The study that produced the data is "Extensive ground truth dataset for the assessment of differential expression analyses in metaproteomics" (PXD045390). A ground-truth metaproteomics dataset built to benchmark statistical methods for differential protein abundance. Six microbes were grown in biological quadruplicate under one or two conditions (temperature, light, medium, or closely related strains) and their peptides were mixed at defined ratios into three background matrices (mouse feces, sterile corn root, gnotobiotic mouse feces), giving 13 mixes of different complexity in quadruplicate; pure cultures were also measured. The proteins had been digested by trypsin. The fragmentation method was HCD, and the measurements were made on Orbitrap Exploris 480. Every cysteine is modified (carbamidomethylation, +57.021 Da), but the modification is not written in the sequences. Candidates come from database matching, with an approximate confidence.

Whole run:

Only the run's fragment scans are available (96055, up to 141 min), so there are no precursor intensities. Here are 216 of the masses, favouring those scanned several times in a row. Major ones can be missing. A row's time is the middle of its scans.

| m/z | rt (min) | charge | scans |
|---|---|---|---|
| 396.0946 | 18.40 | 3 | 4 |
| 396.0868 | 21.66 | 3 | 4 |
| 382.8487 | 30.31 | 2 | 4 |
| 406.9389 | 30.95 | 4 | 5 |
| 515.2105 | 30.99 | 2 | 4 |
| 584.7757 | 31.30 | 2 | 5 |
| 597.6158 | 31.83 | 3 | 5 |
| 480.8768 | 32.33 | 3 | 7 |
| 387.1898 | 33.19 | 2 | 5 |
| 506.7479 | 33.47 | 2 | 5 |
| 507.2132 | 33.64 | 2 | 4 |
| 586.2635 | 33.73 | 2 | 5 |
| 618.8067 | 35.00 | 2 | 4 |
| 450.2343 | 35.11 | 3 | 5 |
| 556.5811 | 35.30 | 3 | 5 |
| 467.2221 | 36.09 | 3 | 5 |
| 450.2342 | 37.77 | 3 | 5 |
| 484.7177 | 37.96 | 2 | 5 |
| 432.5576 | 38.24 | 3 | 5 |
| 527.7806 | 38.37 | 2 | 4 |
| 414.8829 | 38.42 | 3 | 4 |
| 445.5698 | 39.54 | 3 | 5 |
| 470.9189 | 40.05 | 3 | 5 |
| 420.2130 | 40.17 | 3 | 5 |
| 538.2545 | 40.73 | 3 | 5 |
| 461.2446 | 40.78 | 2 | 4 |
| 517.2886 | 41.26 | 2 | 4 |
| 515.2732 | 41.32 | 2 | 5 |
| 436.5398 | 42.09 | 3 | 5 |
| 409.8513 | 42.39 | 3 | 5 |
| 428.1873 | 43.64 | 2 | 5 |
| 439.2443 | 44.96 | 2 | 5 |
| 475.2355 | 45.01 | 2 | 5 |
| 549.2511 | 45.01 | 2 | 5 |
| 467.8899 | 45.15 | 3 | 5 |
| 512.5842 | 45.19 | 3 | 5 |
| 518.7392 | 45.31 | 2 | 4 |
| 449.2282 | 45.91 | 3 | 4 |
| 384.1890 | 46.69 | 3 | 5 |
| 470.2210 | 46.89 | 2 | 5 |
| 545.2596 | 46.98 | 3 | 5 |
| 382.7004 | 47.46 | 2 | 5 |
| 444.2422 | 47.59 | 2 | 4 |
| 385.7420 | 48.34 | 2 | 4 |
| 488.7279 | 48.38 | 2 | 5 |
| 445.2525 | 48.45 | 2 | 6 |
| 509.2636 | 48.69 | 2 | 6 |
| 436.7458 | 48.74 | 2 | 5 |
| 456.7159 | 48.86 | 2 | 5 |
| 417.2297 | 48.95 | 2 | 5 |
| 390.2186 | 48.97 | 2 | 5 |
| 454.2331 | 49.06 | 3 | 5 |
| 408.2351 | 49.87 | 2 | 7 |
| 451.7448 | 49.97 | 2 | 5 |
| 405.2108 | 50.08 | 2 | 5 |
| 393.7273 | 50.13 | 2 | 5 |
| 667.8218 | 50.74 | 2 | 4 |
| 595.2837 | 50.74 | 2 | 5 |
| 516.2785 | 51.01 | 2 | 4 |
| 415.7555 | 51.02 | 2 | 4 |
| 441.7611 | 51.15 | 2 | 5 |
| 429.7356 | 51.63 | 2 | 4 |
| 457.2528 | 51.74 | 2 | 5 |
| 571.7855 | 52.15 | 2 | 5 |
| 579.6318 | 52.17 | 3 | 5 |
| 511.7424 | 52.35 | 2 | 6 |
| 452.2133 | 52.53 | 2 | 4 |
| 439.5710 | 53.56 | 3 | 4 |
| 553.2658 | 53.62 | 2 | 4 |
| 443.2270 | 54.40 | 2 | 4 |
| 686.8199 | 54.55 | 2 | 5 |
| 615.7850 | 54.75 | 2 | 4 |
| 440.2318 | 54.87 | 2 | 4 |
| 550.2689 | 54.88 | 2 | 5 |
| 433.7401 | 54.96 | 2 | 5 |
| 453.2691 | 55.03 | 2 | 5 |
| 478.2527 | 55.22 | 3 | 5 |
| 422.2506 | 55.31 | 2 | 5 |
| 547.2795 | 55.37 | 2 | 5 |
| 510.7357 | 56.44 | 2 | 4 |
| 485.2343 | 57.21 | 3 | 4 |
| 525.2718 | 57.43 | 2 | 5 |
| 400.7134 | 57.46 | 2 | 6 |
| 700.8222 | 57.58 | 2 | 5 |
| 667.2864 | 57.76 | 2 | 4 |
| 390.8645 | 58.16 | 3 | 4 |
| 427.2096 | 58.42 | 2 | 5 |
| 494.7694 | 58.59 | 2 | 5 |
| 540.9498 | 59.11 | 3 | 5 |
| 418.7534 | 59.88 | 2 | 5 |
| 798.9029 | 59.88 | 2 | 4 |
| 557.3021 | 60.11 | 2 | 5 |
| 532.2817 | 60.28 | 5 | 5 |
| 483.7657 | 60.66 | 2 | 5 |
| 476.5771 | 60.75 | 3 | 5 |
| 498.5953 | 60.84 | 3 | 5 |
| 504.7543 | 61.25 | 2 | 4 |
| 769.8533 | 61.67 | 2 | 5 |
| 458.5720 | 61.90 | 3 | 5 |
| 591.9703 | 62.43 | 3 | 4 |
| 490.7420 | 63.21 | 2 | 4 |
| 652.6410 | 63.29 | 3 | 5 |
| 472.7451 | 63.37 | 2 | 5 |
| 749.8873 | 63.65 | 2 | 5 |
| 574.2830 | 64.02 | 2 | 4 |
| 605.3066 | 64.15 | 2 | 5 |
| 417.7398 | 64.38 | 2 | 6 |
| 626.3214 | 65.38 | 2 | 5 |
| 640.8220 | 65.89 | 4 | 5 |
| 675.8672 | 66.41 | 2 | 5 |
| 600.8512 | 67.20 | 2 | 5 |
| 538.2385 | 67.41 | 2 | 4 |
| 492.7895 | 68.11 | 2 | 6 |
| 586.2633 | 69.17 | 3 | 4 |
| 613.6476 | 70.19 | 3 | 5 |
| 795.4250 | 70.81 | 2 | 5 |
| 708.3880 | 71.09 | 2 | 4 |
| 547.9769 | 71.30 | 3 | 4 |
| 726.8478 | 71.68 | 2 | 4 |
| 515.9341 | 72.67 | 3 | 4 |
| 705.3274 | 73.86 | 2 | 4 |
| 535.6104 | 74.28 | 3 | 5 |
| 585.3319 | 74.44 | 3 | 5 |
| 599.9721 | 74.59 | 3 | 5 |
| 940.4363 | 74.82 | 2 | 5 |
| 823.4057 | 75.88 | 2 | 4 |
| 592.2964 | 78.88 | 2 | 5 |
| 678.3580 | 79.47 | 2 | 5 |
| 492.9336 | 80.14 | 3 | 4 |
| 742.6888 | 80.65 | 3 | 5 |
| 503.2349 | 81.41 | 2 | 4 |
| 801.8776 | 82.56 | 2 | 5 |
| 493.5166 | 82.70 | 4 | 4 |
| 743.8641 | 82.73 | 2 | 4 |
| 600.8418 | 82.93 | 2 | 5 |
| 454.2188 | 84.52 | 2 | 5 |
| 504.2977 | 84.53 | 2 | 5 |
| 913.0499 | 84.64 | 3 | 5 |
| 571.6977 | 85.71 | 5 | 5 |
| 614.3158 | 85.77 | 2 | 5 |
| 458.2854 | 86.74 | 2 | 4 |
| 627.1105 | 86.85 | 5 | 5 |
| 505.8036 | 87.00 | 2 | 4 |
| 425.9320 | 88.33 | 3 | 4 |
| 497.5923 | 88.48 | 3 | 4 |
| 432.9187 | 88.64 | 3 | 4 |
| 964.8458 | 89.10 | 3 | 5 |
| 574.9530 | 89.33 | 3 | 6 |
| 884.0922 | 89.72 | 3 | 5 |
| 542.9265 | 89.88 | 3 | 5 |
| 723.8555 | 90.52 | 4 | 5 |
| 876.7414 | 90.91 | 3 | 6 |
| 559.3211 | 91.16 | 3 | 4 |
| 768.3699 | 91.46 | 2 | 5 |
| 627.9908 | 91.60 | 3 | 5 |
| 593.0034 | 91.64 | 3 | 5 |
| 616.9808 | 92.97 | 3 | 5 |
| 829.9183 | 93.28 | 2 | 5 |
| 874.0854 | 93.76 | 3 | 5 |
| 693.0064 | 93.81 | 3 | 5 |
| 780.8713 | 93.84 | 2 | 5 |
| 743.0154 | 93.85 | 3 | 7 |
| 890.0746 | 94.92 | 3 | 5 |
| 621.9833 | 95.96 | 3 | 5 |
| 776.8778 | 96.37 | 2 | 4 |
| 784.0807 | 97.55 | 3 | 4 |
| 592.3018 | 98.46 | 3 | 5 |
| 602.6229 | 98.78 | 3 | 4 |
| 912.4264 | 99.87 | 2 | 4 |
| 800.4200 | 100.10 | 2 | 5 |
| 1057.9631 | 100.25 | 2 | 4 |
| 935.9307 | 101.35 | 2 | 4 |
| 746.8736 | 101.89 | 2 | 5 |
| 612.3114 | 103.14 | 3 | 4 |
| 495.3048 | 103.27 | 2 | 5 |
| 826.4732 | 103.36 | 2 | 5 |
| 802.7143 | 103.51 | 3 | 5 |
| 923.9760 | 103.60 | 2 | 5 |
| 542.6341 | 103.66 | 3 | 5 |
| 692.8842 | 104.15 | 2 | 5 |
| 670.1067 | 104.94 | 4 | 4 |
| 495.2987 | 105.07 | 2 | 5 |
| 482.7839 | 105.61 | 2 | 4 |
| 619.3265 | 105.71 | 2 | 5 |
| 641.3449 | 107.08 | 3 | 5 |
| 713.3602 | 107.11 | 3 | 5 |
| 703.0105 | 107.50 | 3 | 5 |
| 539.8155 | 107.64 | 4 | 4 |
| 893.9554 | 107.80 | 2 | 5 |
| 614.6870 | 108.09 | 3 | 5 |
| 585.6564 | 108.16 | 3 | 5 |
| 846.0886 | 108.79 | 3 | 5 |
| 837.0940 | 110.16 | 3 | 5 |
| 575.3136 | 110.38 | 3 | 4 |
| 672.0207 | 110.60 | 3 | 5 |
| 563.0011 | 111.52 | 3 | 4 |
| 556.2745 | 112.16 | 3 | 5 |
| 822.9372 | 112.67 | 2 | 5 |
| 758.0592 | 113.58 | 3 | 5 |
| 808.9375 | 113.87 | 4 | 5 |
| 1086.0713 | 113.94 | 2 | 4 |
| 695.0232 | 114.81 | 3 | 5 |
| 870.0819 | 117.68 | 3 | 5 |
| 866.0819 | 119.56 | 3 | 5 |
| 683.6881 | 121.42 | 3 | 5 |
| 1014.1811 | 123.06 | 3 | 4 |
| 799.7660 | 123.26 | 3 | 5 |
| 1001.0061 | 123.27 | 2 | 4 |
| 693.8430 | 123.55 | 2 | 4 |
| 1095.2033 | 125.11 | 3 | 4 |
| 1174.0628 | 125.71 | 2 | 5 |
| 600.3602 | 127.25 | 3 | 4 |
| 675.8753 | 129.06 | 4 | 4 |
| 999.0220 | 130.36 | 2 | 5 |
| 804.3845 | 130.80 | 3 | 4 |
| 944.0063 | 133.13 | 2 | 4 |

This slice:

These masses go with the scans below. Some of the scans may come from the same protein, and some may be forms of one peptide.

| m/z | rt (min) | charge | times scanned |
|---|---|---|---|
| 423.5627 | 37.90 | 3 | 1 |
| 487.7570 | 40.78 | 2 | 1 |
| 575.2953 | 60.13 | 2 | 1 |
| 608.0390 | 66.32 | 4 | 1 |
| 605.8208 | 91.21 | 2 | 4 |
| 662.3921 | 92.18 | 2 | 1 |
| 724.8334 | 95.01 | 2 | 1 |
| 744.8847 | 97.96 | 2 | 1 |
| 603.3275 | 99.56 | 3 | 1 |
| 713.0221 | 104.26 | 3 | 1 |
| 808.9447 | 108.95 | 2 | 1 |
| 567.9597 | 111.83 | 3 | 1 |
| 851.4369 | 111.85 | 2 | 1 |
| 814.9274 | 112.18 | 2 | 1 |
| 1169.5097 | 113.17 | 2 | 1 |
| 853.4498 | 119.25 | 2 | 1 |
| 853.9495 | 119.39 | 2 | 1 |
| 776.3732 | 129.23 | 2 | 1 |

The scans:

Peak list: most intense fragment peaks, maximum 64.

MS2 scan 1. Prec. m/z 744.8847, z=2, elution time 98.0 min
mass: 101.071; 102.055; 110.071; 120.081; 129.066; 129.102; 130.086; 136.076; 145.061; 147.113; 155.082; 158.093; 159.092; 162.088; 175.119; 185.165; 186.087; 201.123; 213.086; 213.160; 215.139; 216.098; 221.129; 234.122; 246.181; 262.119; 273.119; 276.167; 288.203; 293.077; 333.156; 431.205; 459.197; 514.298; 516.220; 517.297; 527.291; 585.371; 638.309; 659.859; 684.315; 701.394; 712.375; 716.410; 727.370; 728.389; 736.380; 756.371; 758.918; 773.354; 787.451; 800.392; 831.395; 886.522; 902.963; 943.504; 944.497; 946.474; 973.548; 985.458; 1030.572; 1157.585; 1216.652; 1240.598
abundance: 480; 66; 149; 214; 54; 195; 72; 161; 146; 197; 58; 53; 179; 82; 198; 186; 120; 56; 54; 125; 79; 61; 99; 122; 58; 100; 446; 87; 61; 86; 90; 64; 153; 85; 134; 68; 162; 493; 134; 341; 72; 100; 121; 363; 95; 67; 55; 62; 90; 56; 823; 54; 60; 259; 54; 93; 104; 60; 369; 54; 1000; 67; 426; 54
ID: SGQWGSVAMPLVTR
Confidence: 99%
Source protein: Gluconate dehydrogenase (pRL100390, Q1M7B6, Rhizobium johnstonii)
What each peak is:
- Q immonium, 101.071
- b(2), 145.061
- y(1)-NH3, 158.093
- W immonium, 159.092
- y(1), 175.119
- int. LV-CO, 185.165
- int. GQ, 186.087
- int. VT, 201.123
- int. LV, 213.160
- b(3), 273.119
- y(2), 276.167
- a(4), 431.205
- b(4), 459.197
- b(5), 516.220
- y(5), 585.371
- b(7)-H2O, 684.315
- y(6), 716.410
- b(8), 773.354
- y(7), 787.451
- y(8), 886.522
- y(9), 973.548
- y(10), 1030.572
- y(11), 1216.652

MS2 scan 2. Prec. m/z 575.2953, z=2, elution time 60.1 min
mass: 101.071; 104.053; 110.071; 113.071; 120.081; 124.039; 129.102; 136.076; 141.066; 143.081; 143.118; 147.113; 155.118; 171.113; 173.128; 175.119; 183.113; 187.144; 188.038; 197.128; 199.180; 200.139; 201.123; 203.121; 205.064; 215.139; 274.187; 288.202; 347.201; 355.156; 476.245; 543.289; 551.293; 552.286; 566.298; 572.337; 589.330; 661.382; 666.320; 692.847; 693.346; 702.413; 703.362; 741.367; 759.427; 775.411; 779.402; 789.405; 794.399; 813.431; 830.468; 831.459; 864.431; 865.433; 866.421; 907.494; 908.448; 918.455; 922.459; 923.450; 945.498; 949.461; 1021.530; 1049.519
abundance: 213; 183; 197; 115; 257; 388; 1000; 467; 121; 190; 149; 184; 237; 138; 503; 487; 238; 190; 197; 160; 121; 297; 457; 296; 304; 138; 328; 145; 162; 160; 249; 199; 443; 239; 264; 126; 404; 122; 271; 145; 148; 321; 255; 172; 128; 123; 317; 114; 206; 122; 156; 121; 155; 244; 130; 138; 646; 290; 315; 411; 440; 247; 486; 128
ID: QVQEIYDVR
Confidence: 90%
Source protein: GntR family transcriptional regulator (RL4419, Q1MAY0, Rhizobium johnstonii)
What each peak is:
- a(1), 101.071
- Y immonium, 136.076
- y(1), 175.119
- a(2), 200.139
- y(2), 274.187
- precursor-H2O++, 566.298
- y(6), 794.399
- y(7), 922.459
- y(8), 1021.530
Probably co-isolated: GM[+15.9949]DQLLETAR [z=2] - b(2) 205.064, y(3) 347.201, y(4) 476.245, y(5) 589.330, y(6) 702.413, y(7) 830.468, y(8) 945.498

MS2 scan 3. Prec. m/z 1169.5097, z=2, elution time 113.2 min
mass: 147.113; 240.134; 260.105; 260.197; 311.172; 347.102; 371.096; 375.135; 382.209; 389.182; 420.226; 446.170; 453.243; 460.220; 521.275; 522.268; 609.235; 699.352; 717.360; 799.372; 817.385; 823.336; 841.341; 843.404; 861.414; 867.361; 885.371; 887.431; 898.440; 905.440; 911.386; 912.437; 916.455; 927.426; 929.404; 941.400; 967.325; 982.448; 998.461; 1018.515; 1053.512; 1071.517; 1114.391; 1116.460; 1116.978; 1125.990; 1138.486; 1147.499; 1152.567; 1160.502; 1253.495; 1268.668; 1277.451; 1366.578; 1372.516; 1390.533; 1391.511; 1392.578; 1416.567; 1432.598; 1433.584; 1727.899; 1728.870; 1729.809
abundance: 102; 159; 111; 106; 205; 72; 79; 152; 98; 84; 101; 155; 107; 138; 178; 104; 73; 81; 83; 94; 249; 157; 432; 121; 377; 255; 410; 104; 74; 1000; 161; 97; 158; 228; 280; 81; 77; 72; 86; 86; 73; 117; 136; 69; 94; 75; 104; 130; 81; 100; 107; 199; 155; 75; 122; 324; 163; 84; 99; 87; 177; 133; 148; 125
ID: unassigned

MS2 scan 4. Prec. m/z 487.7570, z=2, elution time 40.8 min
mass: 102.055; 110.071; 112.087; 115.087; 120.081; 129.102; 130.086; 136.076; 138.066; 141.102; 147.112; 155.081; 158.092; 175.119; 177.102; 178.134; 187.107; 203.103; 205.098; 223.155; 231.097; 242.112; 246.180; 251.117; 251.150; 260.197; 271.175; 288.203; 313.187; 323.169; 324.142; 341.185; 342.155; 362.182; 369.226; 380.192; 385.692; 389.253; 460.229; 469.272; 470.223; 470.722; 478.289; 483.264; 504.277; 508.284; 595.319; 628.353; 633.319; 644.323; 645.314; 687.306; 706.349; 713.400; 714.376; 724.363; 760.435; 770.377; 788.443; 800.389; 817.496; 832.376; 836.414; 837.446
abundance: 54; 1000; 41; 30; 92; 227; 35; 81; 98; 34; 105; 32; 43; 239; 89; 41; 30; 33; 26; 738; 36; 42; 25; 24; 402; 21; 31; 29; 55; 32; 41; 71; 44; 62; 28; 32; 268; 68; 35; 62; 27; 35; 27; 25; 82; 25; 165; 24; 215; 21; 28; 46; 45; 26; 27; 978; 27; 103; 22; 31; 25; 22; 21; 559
ID: HIESGYLR
Confidence: 99%
Source protein: GntR family transcriptional regulator (RL4419, Q1MAY0, Rhizobium johnstonii)
What each peak is:
- E immonium, 102.055
- H immonium, 110.071
- R-NH3 immonium, 112.087
- Y immonium, 136.076
- y(1)-NH3, 158.092
- y(1), 175.119
- a(2), 223.155
- b(2), 251.150
- y(2)-NH3, 271.175
- y(2), 288.203
- b(3)-H2O, 362.182
- b(3), 380.192
- y(4), 508.284
- y(5), 595.319
- b(6), 687.306
- y(6)-H2O, 706.349
- y(6), 724.363
- b(7), 800.389
- y(7), 837.446

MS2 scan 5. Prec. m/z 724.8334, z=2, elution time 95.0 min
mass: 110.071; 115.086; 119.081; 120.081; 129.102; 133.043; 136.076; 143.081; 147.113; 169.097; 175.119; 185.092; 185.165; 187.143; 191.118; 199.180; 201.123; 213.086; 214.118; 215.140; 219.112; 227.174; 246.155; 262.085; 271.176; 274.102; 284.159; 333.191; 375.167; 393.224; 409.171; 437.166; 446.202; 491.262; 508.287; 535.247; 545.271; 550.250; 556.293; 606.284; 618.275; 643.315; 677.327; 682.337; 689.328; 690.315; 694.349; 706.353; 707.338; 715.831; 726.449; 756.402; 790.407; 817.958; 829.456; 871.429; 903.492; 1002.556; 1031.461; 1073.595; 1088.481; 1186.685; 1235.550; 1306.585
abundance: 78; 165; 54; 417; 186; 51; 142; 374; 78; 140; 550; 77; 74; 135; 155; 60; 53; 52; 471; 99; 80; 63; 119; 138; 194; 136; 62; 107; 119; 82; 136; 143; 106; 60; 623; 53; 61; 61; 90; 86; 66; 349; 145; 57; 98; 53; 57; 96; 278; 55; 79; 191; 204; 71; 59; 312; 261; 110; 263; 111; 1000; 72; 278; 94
ID: AAAFGCDISYFAR
Confidence: 99%
Source protein: Gluconate dehydrogenase (pRL100390, Q1M7B6, Rhizobium johnstonii)
What each peak is:
- a(2), 115.086
- F immonium, 120.081
- C(cam) immonium, 133.043
- Y immonium, 136.076
- b(2), 143.081
- y(1), 175.119
- int. AF-CO, 191.118
- int. IS, 201.123
- b(3), 214.118
- int. AF, 219.112
- y(2), 246.155
- y(3), 393.224
- y(4), 556.293
- y(10)++, 618.275
- y(5), 643.315
- precursor-H2O++, 715.831
- y(6), 756.402
- y(7), 871.429
- y(8), 1031.461
- y(9), 1088.481
- y(10), 1235.550
- y(11), 1306.585

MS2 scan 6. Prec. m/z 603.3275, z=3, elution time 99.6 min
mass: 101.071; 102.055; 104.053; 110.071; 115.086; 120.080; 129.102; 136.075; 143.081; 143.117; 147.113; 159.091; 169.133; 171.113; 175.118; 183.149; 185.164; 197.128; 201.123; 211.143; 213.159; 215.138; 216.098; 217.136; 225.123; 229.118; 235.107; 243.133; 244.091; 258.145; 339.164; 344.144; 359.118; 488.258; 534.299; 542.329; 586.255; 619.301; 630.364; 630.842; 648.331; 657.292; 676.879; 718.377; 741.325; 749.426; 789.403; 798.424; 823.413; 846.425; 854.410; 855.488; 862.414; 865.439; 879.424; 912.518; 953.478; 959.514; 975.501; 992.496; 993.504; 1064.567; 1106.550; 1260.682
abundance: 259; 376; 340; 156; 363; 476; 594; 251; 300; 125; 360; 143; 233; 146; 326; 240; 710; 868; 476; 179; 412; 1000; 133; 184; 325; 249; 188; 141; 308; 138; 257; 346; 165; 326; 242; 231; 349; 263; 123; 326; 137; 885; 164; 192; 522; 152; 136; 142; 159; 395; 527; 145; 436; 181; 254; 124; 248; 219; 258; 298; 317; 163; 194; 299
ID: AASGLLTQLVLGEDAGHR
Confidence: 90%
Source protein: BAAT/Acyl-CoA thioester hydrolase C-terminal domain-containing protein (RL2618, Q1MG17, Rhizobium johnstonii)
What each peak is:
- Q immonium, 101.071
- E immonium, 102.055
- H immonium, 110.071
- a(2), 115.086
- b(2), 143.081
- y(1), 175.118
- y(12)++, 648.331
- y(7), 741.325
- y(8), 854.410
- b(9), 855.488
- y(9), 953.478

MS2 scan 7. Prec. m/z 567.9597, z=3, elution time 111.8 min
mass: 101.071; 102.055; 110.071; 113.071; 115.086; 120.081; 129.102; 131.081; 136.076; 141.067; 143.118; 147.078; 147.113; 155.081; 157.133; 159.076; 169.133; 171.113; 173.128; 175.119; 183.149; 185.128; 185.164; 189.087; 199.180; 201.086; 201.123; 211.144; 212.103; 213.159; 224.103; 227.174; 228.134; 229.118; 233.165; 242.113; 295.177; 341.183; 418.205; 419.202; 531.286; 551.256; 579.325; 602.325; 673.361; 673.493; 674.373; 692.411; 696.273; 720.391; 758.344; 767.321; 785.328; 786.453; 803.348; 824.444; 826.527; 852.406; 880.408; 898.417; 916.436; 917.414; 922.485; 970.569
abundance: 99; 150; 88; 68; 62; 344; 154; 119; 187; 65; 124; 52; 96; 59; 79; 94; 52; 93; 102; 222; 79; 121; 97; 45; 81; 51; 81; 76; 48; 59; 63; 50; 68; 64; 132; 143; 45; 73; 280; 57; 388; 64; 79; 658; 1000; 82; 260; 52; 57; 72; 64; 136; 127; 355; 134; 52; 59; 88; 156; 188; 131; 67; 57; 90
ID: GTTVDEEALIAALQDR
Confidence: 99%
Source protein: Gluconate dehydrogenase (pRL100390, Q1M7B6, Rhizobium johnstonii)
What each peak is:
- Q immonium, 101.071
- E immonium, 102.055
- a(2), 131.081
- b(2)-H2O, 141.067
- int. AL-CO, 157.133
- b(2), 159.076
- int. TV-CO, 173.128
- y(1), 175.119
- int. AL, 185.128
- int. LI-CO, 199.180
- int. EA, 201.086
- int. TV, 201.123
- int. LI, 227.174
- b(3)-H2O, 242.113
- b(4)-H2O, 341.183
- y(3), 418.205
- y(4), 531.286
- y(5), 602.325
- y(6), 673.361
- b(8)-H2O, 785.328
- y(7), 786.453
- b(8), 803.348
- b(9)-H2O, 898.417
- b(9), 916.436
- y(9), 970.569

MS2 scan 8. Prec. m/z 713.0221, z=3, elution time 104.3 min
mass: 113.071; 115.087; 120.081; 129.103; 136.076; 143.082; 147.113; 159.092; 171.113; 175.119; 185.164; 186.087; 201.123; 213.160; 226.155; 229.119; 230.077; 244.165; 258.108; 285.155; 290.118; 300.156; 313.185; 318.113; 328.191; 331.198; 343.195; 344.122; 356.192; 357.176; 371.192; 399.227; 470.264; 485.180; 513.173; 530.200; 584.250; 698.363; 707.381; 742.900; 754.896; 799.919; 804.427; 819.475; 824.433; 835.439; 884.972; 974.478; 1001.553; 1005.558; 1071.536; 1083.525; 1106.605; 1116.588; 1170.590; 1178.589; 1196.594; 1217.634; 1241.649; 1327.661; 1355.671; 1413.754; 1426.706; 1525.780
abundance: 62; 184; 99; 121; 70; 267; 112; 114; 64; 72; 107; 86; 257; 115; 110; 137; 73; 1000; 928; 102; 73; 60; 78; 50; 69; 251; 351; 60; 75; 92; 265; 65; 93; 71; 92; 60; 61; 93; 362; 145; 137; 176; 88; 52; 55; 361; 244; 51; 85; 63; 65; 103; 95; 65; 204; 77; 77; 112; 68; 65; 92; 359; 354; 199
ID: GGDNWVLAQLCVDHLQPSK
Confidence: 90%
Other candidates: GGDNWVLAQLCVDHLQSPK, probability 10%
The order of two neighbouring residues is in doubt.
Source protein: GntR family transcriptional regulator (RL4419, Q1MAY0, Rhizobium johnstonii)
What each peak is, assuming the first:
- y(1)-H2O, 129.103
- y(1), 147.113
- W immonium, 159.092
- b(3), 230.077
- y(3)-H2O, 313.185
- y(3), 331.198
- b(4), 344.122
- b(5)-NH3, 513.173
- b(5), 530.200
- y(12)++, 698.363
- y(13)++, 754.896
- y(14)++, 804.427
- y(7), 824.433
- y(9), 1083.525
- y(10)-H2O, 1178.589
- y(10), 1196.594
Probably co-isolated: AADIVANAPVTDHNFFLVPK [z=3] - b(2) 143.082, y(2) 244.165, b(3) 258.108, b(4) 371.192, b(5) 470.264, y(8) 1001.553, y(9) 1116.588, y(10) 1217.634, y(12) 1413.754

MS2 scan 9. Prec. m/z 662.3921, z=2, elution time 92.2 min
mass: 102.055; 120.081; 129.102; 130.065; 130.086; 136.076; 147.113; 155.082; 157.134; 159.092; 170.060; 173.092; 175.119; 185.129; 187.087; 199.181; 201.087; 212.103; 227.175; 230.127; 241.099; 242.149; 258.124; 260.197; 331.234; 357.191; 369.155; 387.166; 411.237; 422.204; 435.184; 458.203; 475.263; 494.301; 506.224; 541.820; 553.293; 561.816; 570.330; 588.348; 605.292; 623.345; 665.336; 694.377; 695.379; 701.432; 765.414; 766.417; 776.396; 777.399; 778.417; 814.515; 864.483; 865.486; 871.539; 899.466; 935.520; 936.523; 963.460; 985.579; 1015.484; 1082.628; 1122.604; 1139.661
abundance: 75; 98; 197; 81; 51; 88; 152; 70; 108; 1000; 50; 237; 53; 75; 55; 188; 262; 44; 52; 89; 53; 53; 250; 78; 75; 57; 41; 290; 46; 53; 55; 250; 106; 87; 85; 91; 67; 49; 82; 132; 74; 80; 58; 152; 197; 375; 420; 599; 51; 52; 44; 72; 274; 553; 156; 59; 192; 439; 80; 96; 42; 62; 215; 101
ID: ALGPNGILINVSR
Confidence: 99%
Source protein: Gluconate dehydrogenase (pRL100390, Q1M7B6, Rhizobium johnstonii)
What each peak is:
- a(2), 157.134
- y(1), 175.119
- b(2), 185.129
- b(3), 242.149
- y(4), 475.263
- y(10)++, 541.820
- y(11)-NH3++, 561.816
- y(11)++, 570.330
- y(5), 588.348
- b(7), 623.345
- y(6), 701.432
- y(7), 814.515
- y(8), 871.539
- y(9), 985.579
- y(10), 1082.628
- y(11), 1139.661
Probably co-isolated: AEWAVAAEYAIK [z=2] - y(1) 147.113, b(2) 201.087, y(2) 260.197, y(3) 331.234, b(3) 387.166, b(4) 458.203, y(4) 494.301, y(6) 694.377, y(7) 765.414, y(8) 864.483, y(9) 935.520

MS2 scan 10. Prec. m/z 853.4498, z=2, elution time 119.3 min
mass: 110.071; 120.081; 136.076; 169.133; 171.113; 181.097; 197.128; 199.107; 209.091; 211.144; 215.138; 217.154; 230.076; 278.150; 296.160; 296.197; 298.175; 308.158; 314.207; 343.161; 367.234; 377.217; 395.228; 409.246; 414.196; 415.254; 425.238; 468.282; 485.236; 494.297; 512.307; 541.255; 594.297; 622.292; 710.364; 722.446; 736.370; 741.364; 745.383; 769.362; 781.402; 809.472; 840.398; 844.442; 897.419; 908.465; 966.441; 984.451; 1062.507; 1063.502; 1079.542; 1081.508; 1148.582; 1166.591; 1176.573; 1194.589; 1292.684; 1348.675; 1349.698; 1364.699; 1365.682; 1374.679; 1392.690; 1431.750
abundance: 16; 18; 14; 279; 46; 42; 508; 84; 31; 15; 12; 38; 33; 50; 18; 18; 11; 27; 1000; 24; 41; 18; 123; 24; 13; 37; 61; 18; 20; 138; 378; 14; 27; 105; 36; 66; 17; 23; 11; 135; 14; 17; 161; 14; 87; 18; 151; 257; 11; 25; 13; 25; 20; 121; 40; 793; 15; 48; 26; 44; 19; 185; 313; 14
ID: DNLAAHFAGSPLPTPVV
Confidence: 99%
Source protein: Gluconate dehydrogenase (pRL100390, Q1M7B6, Rhizobium johnstonii)
What each peak is:
- H immonium, 110.071
- F immonium, 120.081
- int. PV-CO, 169.133
- int. PT-CO, 171.113
- int. PT-H2O, 181.097
- int. PV, 197.128
- int. PT, 199.107
- int. PL, 211.144
- y(2), 217.154
- b(2), 230.076
- int. PTP-H2O, 278.150
- int. PTP, 296.160
- y(3)-H2O, 296.197
- int. SPL, 298.175
- y(3), 314.207
- b(3), 343.161
- int. SPLP, 395.228
- int. PLPT, 409.246
- b(4), 414.196
- y(4), 415.254
- b(5), 485.236
- y(5)-H2O, 494.297
- y(5), 512.307
- b(11)++, 541.255
- a(6), 594.297
- b(6), 622.292
- y(7), 722.446
- b(15)-H2O++, 736.370
- a(7), 741.364
- b(7), 769.362
- y(8), 809.472
- b(8), 840.398
- precursor-H2O++, 844.442
- b(9), 897.419
- b(10)-H2O, 966.441
- b(10), 984.451
- b(11)-H2O, 1063.502
- b(11), 1081.508
- a(12), 1166.591
- b(12)-H2O, 1176.573
- b(12), 1194.589
- a(14), 1364.699
- b(14)-H2O, 1374.679
- b(14), 1392.690

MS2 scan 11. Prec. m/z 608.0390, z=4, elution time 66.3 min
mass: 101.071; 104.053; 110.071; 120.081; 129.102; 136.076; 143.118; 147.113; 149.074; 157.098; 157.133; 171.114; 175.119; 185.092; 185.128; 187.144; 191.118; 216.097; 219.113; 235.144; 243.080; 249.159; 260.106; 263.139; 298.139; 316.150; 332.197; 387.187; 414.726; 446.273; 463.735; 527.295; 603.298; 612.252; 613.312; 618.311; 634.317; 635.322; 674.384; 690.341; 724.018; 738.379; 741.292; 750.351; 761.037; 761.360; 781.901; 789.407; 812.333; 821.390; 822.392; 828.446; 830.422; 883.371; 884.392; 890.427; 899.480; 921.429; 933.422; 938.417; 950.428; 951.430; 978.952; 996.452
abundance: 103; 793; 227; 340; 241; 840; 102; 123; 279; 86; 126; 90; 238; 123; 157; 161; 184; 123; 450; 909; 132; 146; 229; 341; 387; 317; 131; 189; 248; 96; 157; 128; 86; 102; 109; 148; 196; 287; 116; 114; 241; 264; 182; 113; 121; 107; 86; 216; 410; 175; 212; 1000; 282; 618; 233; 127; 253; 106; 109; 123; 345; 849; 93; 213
ID: MQTLNESREDGIEHDDLSIAR
Confidence: 90%
Source protein: GntR family transcriptional regulator (RL4419, Q1MAY0, Rhizobium johnstonii)
What each peak is:
- Q immonium, 101.071
- M immonium, 104.053
- H immonium, 110.071
- y(1), 175.119
- b(2)-NH3, 243.080
- b(2), 260.106
- y(4), 446.273
- y(8)++, 463.735
- y(11)++, 613.312
- y(6), 674.384
- y(18)+++, 690.341
- y(19)+++, 724.018
- y(7), 789.407
- y(16)++, 921.429
Probably co-isolated: FAIAAECYNR [z=2] - b(2) 219.113, b(3) 332.197, y(4) 612.252, y(6) 812.333, y(7) 883.371, y(8) 996.452

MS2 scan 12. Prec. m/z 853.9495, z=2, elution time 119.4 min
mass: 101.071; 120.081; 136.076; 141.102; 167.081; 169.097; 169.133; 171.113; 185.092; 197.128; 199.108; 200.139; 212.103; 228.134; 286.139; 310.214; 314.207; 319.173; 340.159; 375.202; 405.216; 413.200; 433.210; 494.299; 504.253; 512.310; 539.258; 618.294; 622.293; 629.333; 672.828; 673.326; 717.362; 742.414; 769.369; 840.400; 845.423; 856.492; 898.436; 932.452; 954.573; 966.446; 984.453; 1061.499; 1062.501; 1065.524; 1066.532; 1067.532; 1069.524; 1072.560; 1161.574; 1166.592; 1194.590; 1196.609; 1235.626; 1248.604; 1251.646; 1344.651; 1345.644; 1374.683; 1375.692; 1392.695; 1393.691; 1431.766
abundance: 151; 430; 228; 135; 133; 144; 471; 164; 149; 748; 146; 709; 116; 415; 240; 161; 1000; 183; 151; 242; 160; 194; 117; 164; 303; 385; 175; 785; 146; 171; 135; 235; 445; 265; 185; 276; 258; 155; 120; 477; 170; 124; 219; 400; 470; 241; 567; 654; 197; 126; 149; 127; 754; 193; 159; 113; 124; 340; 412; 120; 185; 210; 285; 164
ID: DNLAAHFAGSPLPTPVV as its M+1 isotope
Confidence: 90%
Source protein: Gluconate dehydrogenase (pRL100390, Q1M7B6, Rhizobium johnstonii)
What each peak is:
- F immonium, 120.081
- y(3), 314.207
- y(5)-H2O, 494.299
- y(5), 512.310
- b(6), 622.293
- b(7), 769.369
- b(8), 840.400
- b(10)-H2O, 966.446
- b(10), 984.453
- a(12), 1166.592
- b(12), 1194.590
- b(14)-H2O, 1374.683
- b(14)-H2O 13C, 1375.692
- b(14), 1392.695
- b(14) 13C, 1393.691

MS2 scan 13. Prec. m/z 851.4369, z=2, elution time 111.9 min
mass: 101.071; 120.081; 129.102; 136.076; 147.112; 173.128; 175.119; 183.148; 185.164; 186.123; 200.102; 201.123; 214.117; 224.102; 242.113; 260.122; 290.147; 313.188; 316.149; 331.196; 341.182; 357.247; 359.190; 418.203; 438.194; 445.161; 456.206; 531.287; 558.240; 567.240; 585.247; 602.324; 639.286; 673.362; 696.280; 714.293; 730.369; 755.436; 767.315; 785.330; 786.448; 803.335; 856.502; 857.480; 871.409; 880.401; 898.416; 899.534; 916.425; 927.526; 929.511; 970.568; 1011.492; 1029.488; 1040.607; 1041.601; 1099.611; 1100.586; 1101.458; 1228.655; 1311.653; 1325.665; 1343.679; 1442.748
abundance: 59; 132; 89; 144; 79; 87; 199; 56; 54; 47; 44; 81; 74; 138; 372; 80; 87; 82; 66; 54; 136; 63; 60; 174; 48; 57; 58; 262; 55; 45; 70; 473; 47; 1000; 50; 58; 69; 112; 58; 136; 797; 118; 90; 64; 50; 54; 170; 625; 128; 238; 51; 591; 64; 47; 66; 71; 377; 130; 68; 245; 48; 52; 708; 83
Same neutral mass as scan 7, in a different charge state and at about the same time. Shared peaks include scan 7's b(9), y(1), y(3), y(4), y(5), y(6), y(7) and y(9).
ID: GTTVDEEALIAALQDR
Confidence: 99%
Source protein: Gluconate dehydrogenase (pRL100390, Q1M7B6, Rhizobium johnstonii)
What each peak is:
- Q immonium, 101.071
- int. TV-CO, 173.128
- y(1), 175.119
- int. TV, 201.123
- b(3)-H2O, 242.113
- b(3), 260.122
- y(2), 290.147
- int. ALQ, 313.188
- int. TVD, 316.149
- a(4), 331.196
- b(4)-H2O, 341.182
- b(4), 359.190
- y(3), 418.203
- b(5)-H2O, 456.206
- y(4), 531.287
- b(6)-H2O, 585.247
- y(5), 602.324
- y(6), 673.362
- b(7)-H2O, 714.293
- b(8)-H2O, 785.330
- y(7), 786.448
- b(8), 803.335
- b(9)-H2O, 898.416
- y(8), 899.534
- b(9), 916.425
- y(9), 970.568
- b(10)-H2O, 1011.492
- y(10), 1099.611
- y(11), 1228.655
- y(12)-H2O, 1325.665
- y(12), 1343.679
- y(13), 1442.748

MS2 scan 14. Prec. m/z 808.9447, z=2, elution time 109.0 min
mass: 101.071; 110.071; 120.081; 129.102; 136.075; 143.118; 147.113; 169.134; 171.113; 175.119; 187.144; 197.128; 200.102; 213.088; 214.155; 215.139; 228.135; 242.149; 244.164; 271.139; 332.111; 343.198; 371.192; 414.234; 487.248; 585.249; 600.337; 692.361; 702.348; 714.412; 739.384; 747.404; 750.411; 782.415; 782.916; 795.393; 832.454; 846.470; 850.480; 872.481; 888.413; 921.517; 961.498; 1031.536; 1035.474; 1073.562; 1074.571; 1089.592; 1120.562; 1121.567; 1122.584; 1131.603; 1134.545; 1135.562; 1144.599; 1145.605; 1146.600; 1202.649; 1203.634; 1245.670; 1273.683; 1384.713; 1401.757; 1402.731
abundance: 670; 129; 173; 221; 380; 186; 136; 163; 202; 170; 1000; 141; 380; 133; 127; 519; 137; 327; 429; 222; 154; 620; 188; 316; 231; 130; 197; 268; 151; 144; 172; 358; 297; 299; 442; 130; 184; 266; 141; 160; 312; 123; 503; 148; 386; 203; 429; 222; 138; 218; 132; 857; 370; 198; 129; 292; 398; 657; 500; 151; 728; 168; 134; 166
ID: TIQAAGLDVFLNEPK as its M+1 isotope
Confidence: 99%
Source protein: Gluconate dehydrogenase (pRL100390, Q1M7B6, Rhizobium johnstonii)
What each peak is:
- Q immonium, 101.071
- F immonium, 120.081
- y(1)-H2O, 129.102
- int. GL-CO, 143.118
- y(1), 147.113
- int. GL, 171.113
- a(2), 187.144
- b(2)-H2O, 197.128
- int. QA, 200.102
- int. IQ-CO, 214.155
- b(2), 215.139
- int. LN, 228.135
- int. IQ, 242.149
- y(2), 244.164
- int. QAA, 271.139
- b(3), 343.198
- b(4), 414.234
- y(4), 487.248
- y(5), 600.337
- y(13)-H2O++, 692.361
- y(6), 747.404
- y(7), 846.470
- y(8), 961.498
- y(9), 1074.571
- y(10), 1131.603
- y(11), 1202.649
- y(12), 1273.683
- y(13)-NH3, 1384.713
- y(13), 1401.757

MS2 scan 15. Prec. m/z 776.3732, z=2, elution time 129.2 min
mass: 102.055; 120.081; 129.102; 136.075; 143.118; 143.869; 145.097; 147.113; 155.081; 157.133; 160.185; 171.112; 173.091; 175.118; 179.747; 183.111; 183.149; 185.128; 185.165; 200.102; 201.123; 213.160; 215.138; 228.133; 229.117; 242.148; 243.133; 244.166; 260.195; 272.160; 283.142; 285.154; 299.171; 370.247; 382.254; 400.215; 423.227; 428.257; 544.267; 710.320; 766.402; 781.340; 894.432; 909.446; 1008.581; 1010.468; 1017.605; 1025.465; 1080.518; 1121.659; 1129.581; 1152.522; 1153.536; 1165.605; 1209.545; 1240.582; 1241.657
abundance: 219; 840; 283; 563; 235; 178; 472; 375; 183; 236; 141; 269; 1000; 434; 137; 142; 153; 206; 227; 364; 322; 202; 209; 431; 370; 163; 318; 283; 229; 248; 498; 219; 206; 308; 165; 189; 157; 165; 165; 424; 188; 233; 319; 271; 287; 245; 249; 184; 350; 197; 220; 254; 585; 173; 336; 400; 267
ID: none found

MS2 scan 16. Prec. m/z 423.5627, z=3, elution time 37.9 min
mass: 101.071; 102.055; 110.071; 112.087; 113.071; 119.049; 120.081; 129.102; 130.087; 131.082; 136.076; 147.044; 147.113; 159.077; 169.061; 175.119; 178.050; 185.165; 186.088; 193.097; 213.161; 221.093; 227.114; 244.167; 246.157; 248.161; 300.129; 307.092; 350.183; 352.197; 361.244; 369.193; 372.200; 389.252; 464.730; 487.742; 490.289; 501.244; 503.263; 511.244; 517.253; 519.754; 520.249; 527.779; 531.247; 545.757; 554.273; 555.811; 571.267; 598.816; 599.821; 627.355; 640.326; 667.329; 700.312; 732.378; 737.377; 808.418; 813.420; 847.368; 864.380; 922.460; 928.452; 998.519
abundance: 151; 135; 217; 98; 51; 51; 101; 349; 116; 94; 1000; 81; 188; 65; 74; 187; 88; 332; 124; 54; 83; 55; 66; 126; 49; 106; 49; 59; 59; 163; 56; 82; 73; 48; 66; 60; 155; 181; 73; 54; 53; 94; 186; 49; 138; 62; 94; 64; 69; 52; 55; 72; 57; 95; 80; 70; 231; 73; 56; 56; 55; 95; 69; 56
ID: unknown
Some peaks fit a peptide that may have been co-isolated: YGQNAPHAGMPK [z=3] - y(1) 147.113, b(2) 221.093, y(2) 244.167, y(5) 503.263, y(6) 640.326, y(7) 737.377, y(8) 808.418, y(9) 922.460

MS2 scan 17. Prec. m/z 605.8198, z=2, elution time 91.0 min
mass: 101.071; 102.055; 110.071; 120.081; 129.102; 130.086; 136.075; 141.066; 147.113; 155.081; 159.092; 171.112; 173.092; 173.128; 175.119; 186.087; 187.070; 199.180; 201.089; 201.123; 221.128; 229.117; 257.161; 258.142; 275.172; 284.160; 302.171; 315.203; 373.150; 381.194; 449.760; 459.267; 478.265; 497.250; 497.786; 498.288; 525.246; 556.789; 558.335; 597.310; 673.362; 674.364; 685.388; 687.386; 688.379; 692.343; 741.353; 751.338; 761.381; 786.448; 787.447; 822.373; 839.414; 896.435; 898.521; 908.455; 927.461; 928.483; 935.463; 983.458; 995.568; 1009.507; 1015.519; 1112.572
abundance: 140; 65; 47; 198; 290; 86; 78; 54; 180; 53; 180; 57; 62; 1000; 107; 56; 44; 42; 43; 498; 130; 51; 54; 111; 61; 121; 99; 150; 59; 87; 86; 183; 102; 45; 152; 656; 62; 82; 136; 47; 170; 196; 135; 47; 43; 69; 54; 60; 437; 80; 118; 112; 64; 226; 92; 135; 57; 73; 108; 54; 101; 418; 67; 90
ID: not identified

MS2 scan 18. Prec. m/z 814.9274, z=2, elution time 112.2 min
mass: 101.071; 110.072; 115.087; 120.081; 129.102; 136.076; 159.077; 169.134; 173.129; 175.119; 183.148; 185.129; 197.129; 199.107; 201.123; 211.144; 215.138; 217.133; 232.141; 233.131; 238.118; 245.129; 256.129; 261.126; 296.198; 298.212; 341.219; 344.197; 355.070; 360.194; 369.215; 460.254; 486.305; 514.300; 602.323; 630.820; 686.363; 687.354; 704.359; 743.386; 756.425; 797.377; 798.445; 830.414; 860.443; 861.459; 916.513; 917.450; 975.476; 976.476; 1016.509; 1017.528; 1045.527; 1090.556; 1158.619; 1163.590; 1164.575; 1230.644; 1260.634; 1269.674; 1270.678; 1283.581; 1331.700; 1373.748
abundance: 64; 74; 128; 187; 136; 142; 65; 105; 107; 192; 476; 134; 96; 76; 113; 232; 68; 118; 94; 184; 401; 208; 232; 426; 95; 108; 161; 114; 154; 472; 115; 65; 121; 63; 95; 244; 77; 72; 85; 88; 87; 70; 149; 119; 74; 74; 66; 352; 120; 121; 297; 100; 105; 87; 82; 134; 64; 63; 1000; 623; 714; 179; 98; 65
ID: GTPLPFVSSGPEWVR
Confidence: 99%
Source protein: BAAT/Acyl-CoA thioester hydrolase C-terminal domain-containing protein (RL2618, Q1MG17, Rhizobium johnstonii)
What each peak is:
- F immonium, 120.081
- b(2), 159.077
- y(1), 175.119
- b(3)-H2O, 238.118
- b(3), 256.129
- a(4), 341.219
- int. PFV, 344.197
- b(4), 369.215
- y(11)++, 630.820
- y(5), 686.363
- y(12)++, 687.354
- y(6), 743.386
- y(7), 830.414
- y(8), 917.450
- y(9), 1016.509
- y(10), 1163.590
- y(11), 1260.634

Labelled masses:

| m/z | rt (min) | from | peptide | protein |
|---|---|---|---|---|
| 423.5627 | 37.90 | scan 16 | unknown | - |
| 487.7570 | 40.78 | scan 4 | HIESGYLR | GntR family transcriptional regulator (Q1MAY0) |
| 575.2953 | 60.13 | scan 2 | QVQEIYDVR | GntR family transcriptional regulator (Q1MAY0) |
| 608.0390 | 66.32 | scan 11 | MQTLNESREDGIEHDDLSIAR | GntR family transcriptional regulator (Q1MAY0) |
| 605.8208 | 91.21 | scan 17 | unknown | - |
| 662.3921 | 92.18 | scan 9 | ALGPNGILINVSR | Gluconate dehydrogenase (Q1M7B6) |
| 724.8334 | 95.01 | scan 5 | AAAFGCDISYFAR | Gluconate dehydrogenase (Q1M7B6) |
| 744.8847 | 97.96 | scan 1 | SGQWGSVAMPLVTR | Gluconate dehydrogenase (Q1M7B6) |
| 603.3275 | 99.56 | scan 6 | AASGLLTQLVLGEDAGHR | BAAT/Acyl-CoA thioester hydrolase C-terminal domain-containing protein (Q1MG17) |
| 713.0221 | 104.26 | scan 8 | GGDNWVLAQLCVDHLQPSK | GntR family transcriptional regulator (Q1MAY0) |
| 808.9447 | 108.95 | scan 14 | TIQAAGLDVFLNEPK as its M+1 isotope | Gluconate dehydrogenase (Q1M7B6) |
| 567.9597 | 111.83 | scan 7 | GTTVDEEALIAALQDR | Gluconate dehydrogenase (Q1M7B6) |
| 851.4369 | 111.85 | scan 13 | GTTVDEEALIAALQDR | Gluconate dehydrogenase (Q1M7B6) |
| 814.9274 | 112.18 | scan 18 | GTPLPFVSSGPEWVR | BAAT/Acyl-CoA thioester hydrolase C-terminal domain-containing protein (Q1MG17) |
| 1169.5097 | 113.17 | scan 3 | unknown | - |
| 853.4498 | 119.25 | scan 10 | DNLAAHFAGSPLPTPVV | Gluconate dehydrogenase (Q1M7B6) |
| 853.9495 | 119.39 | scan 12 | DNLAAHFAGSPLPTPVV as its M+1 isotope | Gluconate dehydrogenase (Q1M7B6) |
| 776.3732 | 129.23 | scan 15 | unknown | - |

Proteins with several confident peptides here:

- Scans 1, 5, 7, 9, 10, 12, 13 and 14: 6 peptides of Gluconate dehydrogenase (pRL100390, Q1M7B6, Rhizobium johnstonii). These scans cover residues 122-135, 157-169, 214-257 and 291-307 of its 307 residues.
- Scans 2, 4, 8 and 11: 4 peptides of GntR family transcriptional regulator (RL4419, Q1MAY0, Rhizobium johnstonii). These scans cover residues 1-21, 84-92, 125-132 and 195-213 of its 223 residues.
- Scans 6 and 18: 2 peptides of BAAT/Acyl-CoA thioester hydrolase C-terminal domain-containing protein (RL2618, Q1MG17, Rhizobium johnstonii). These scans cover residues 156-170 and 233-250 of its 288 residues.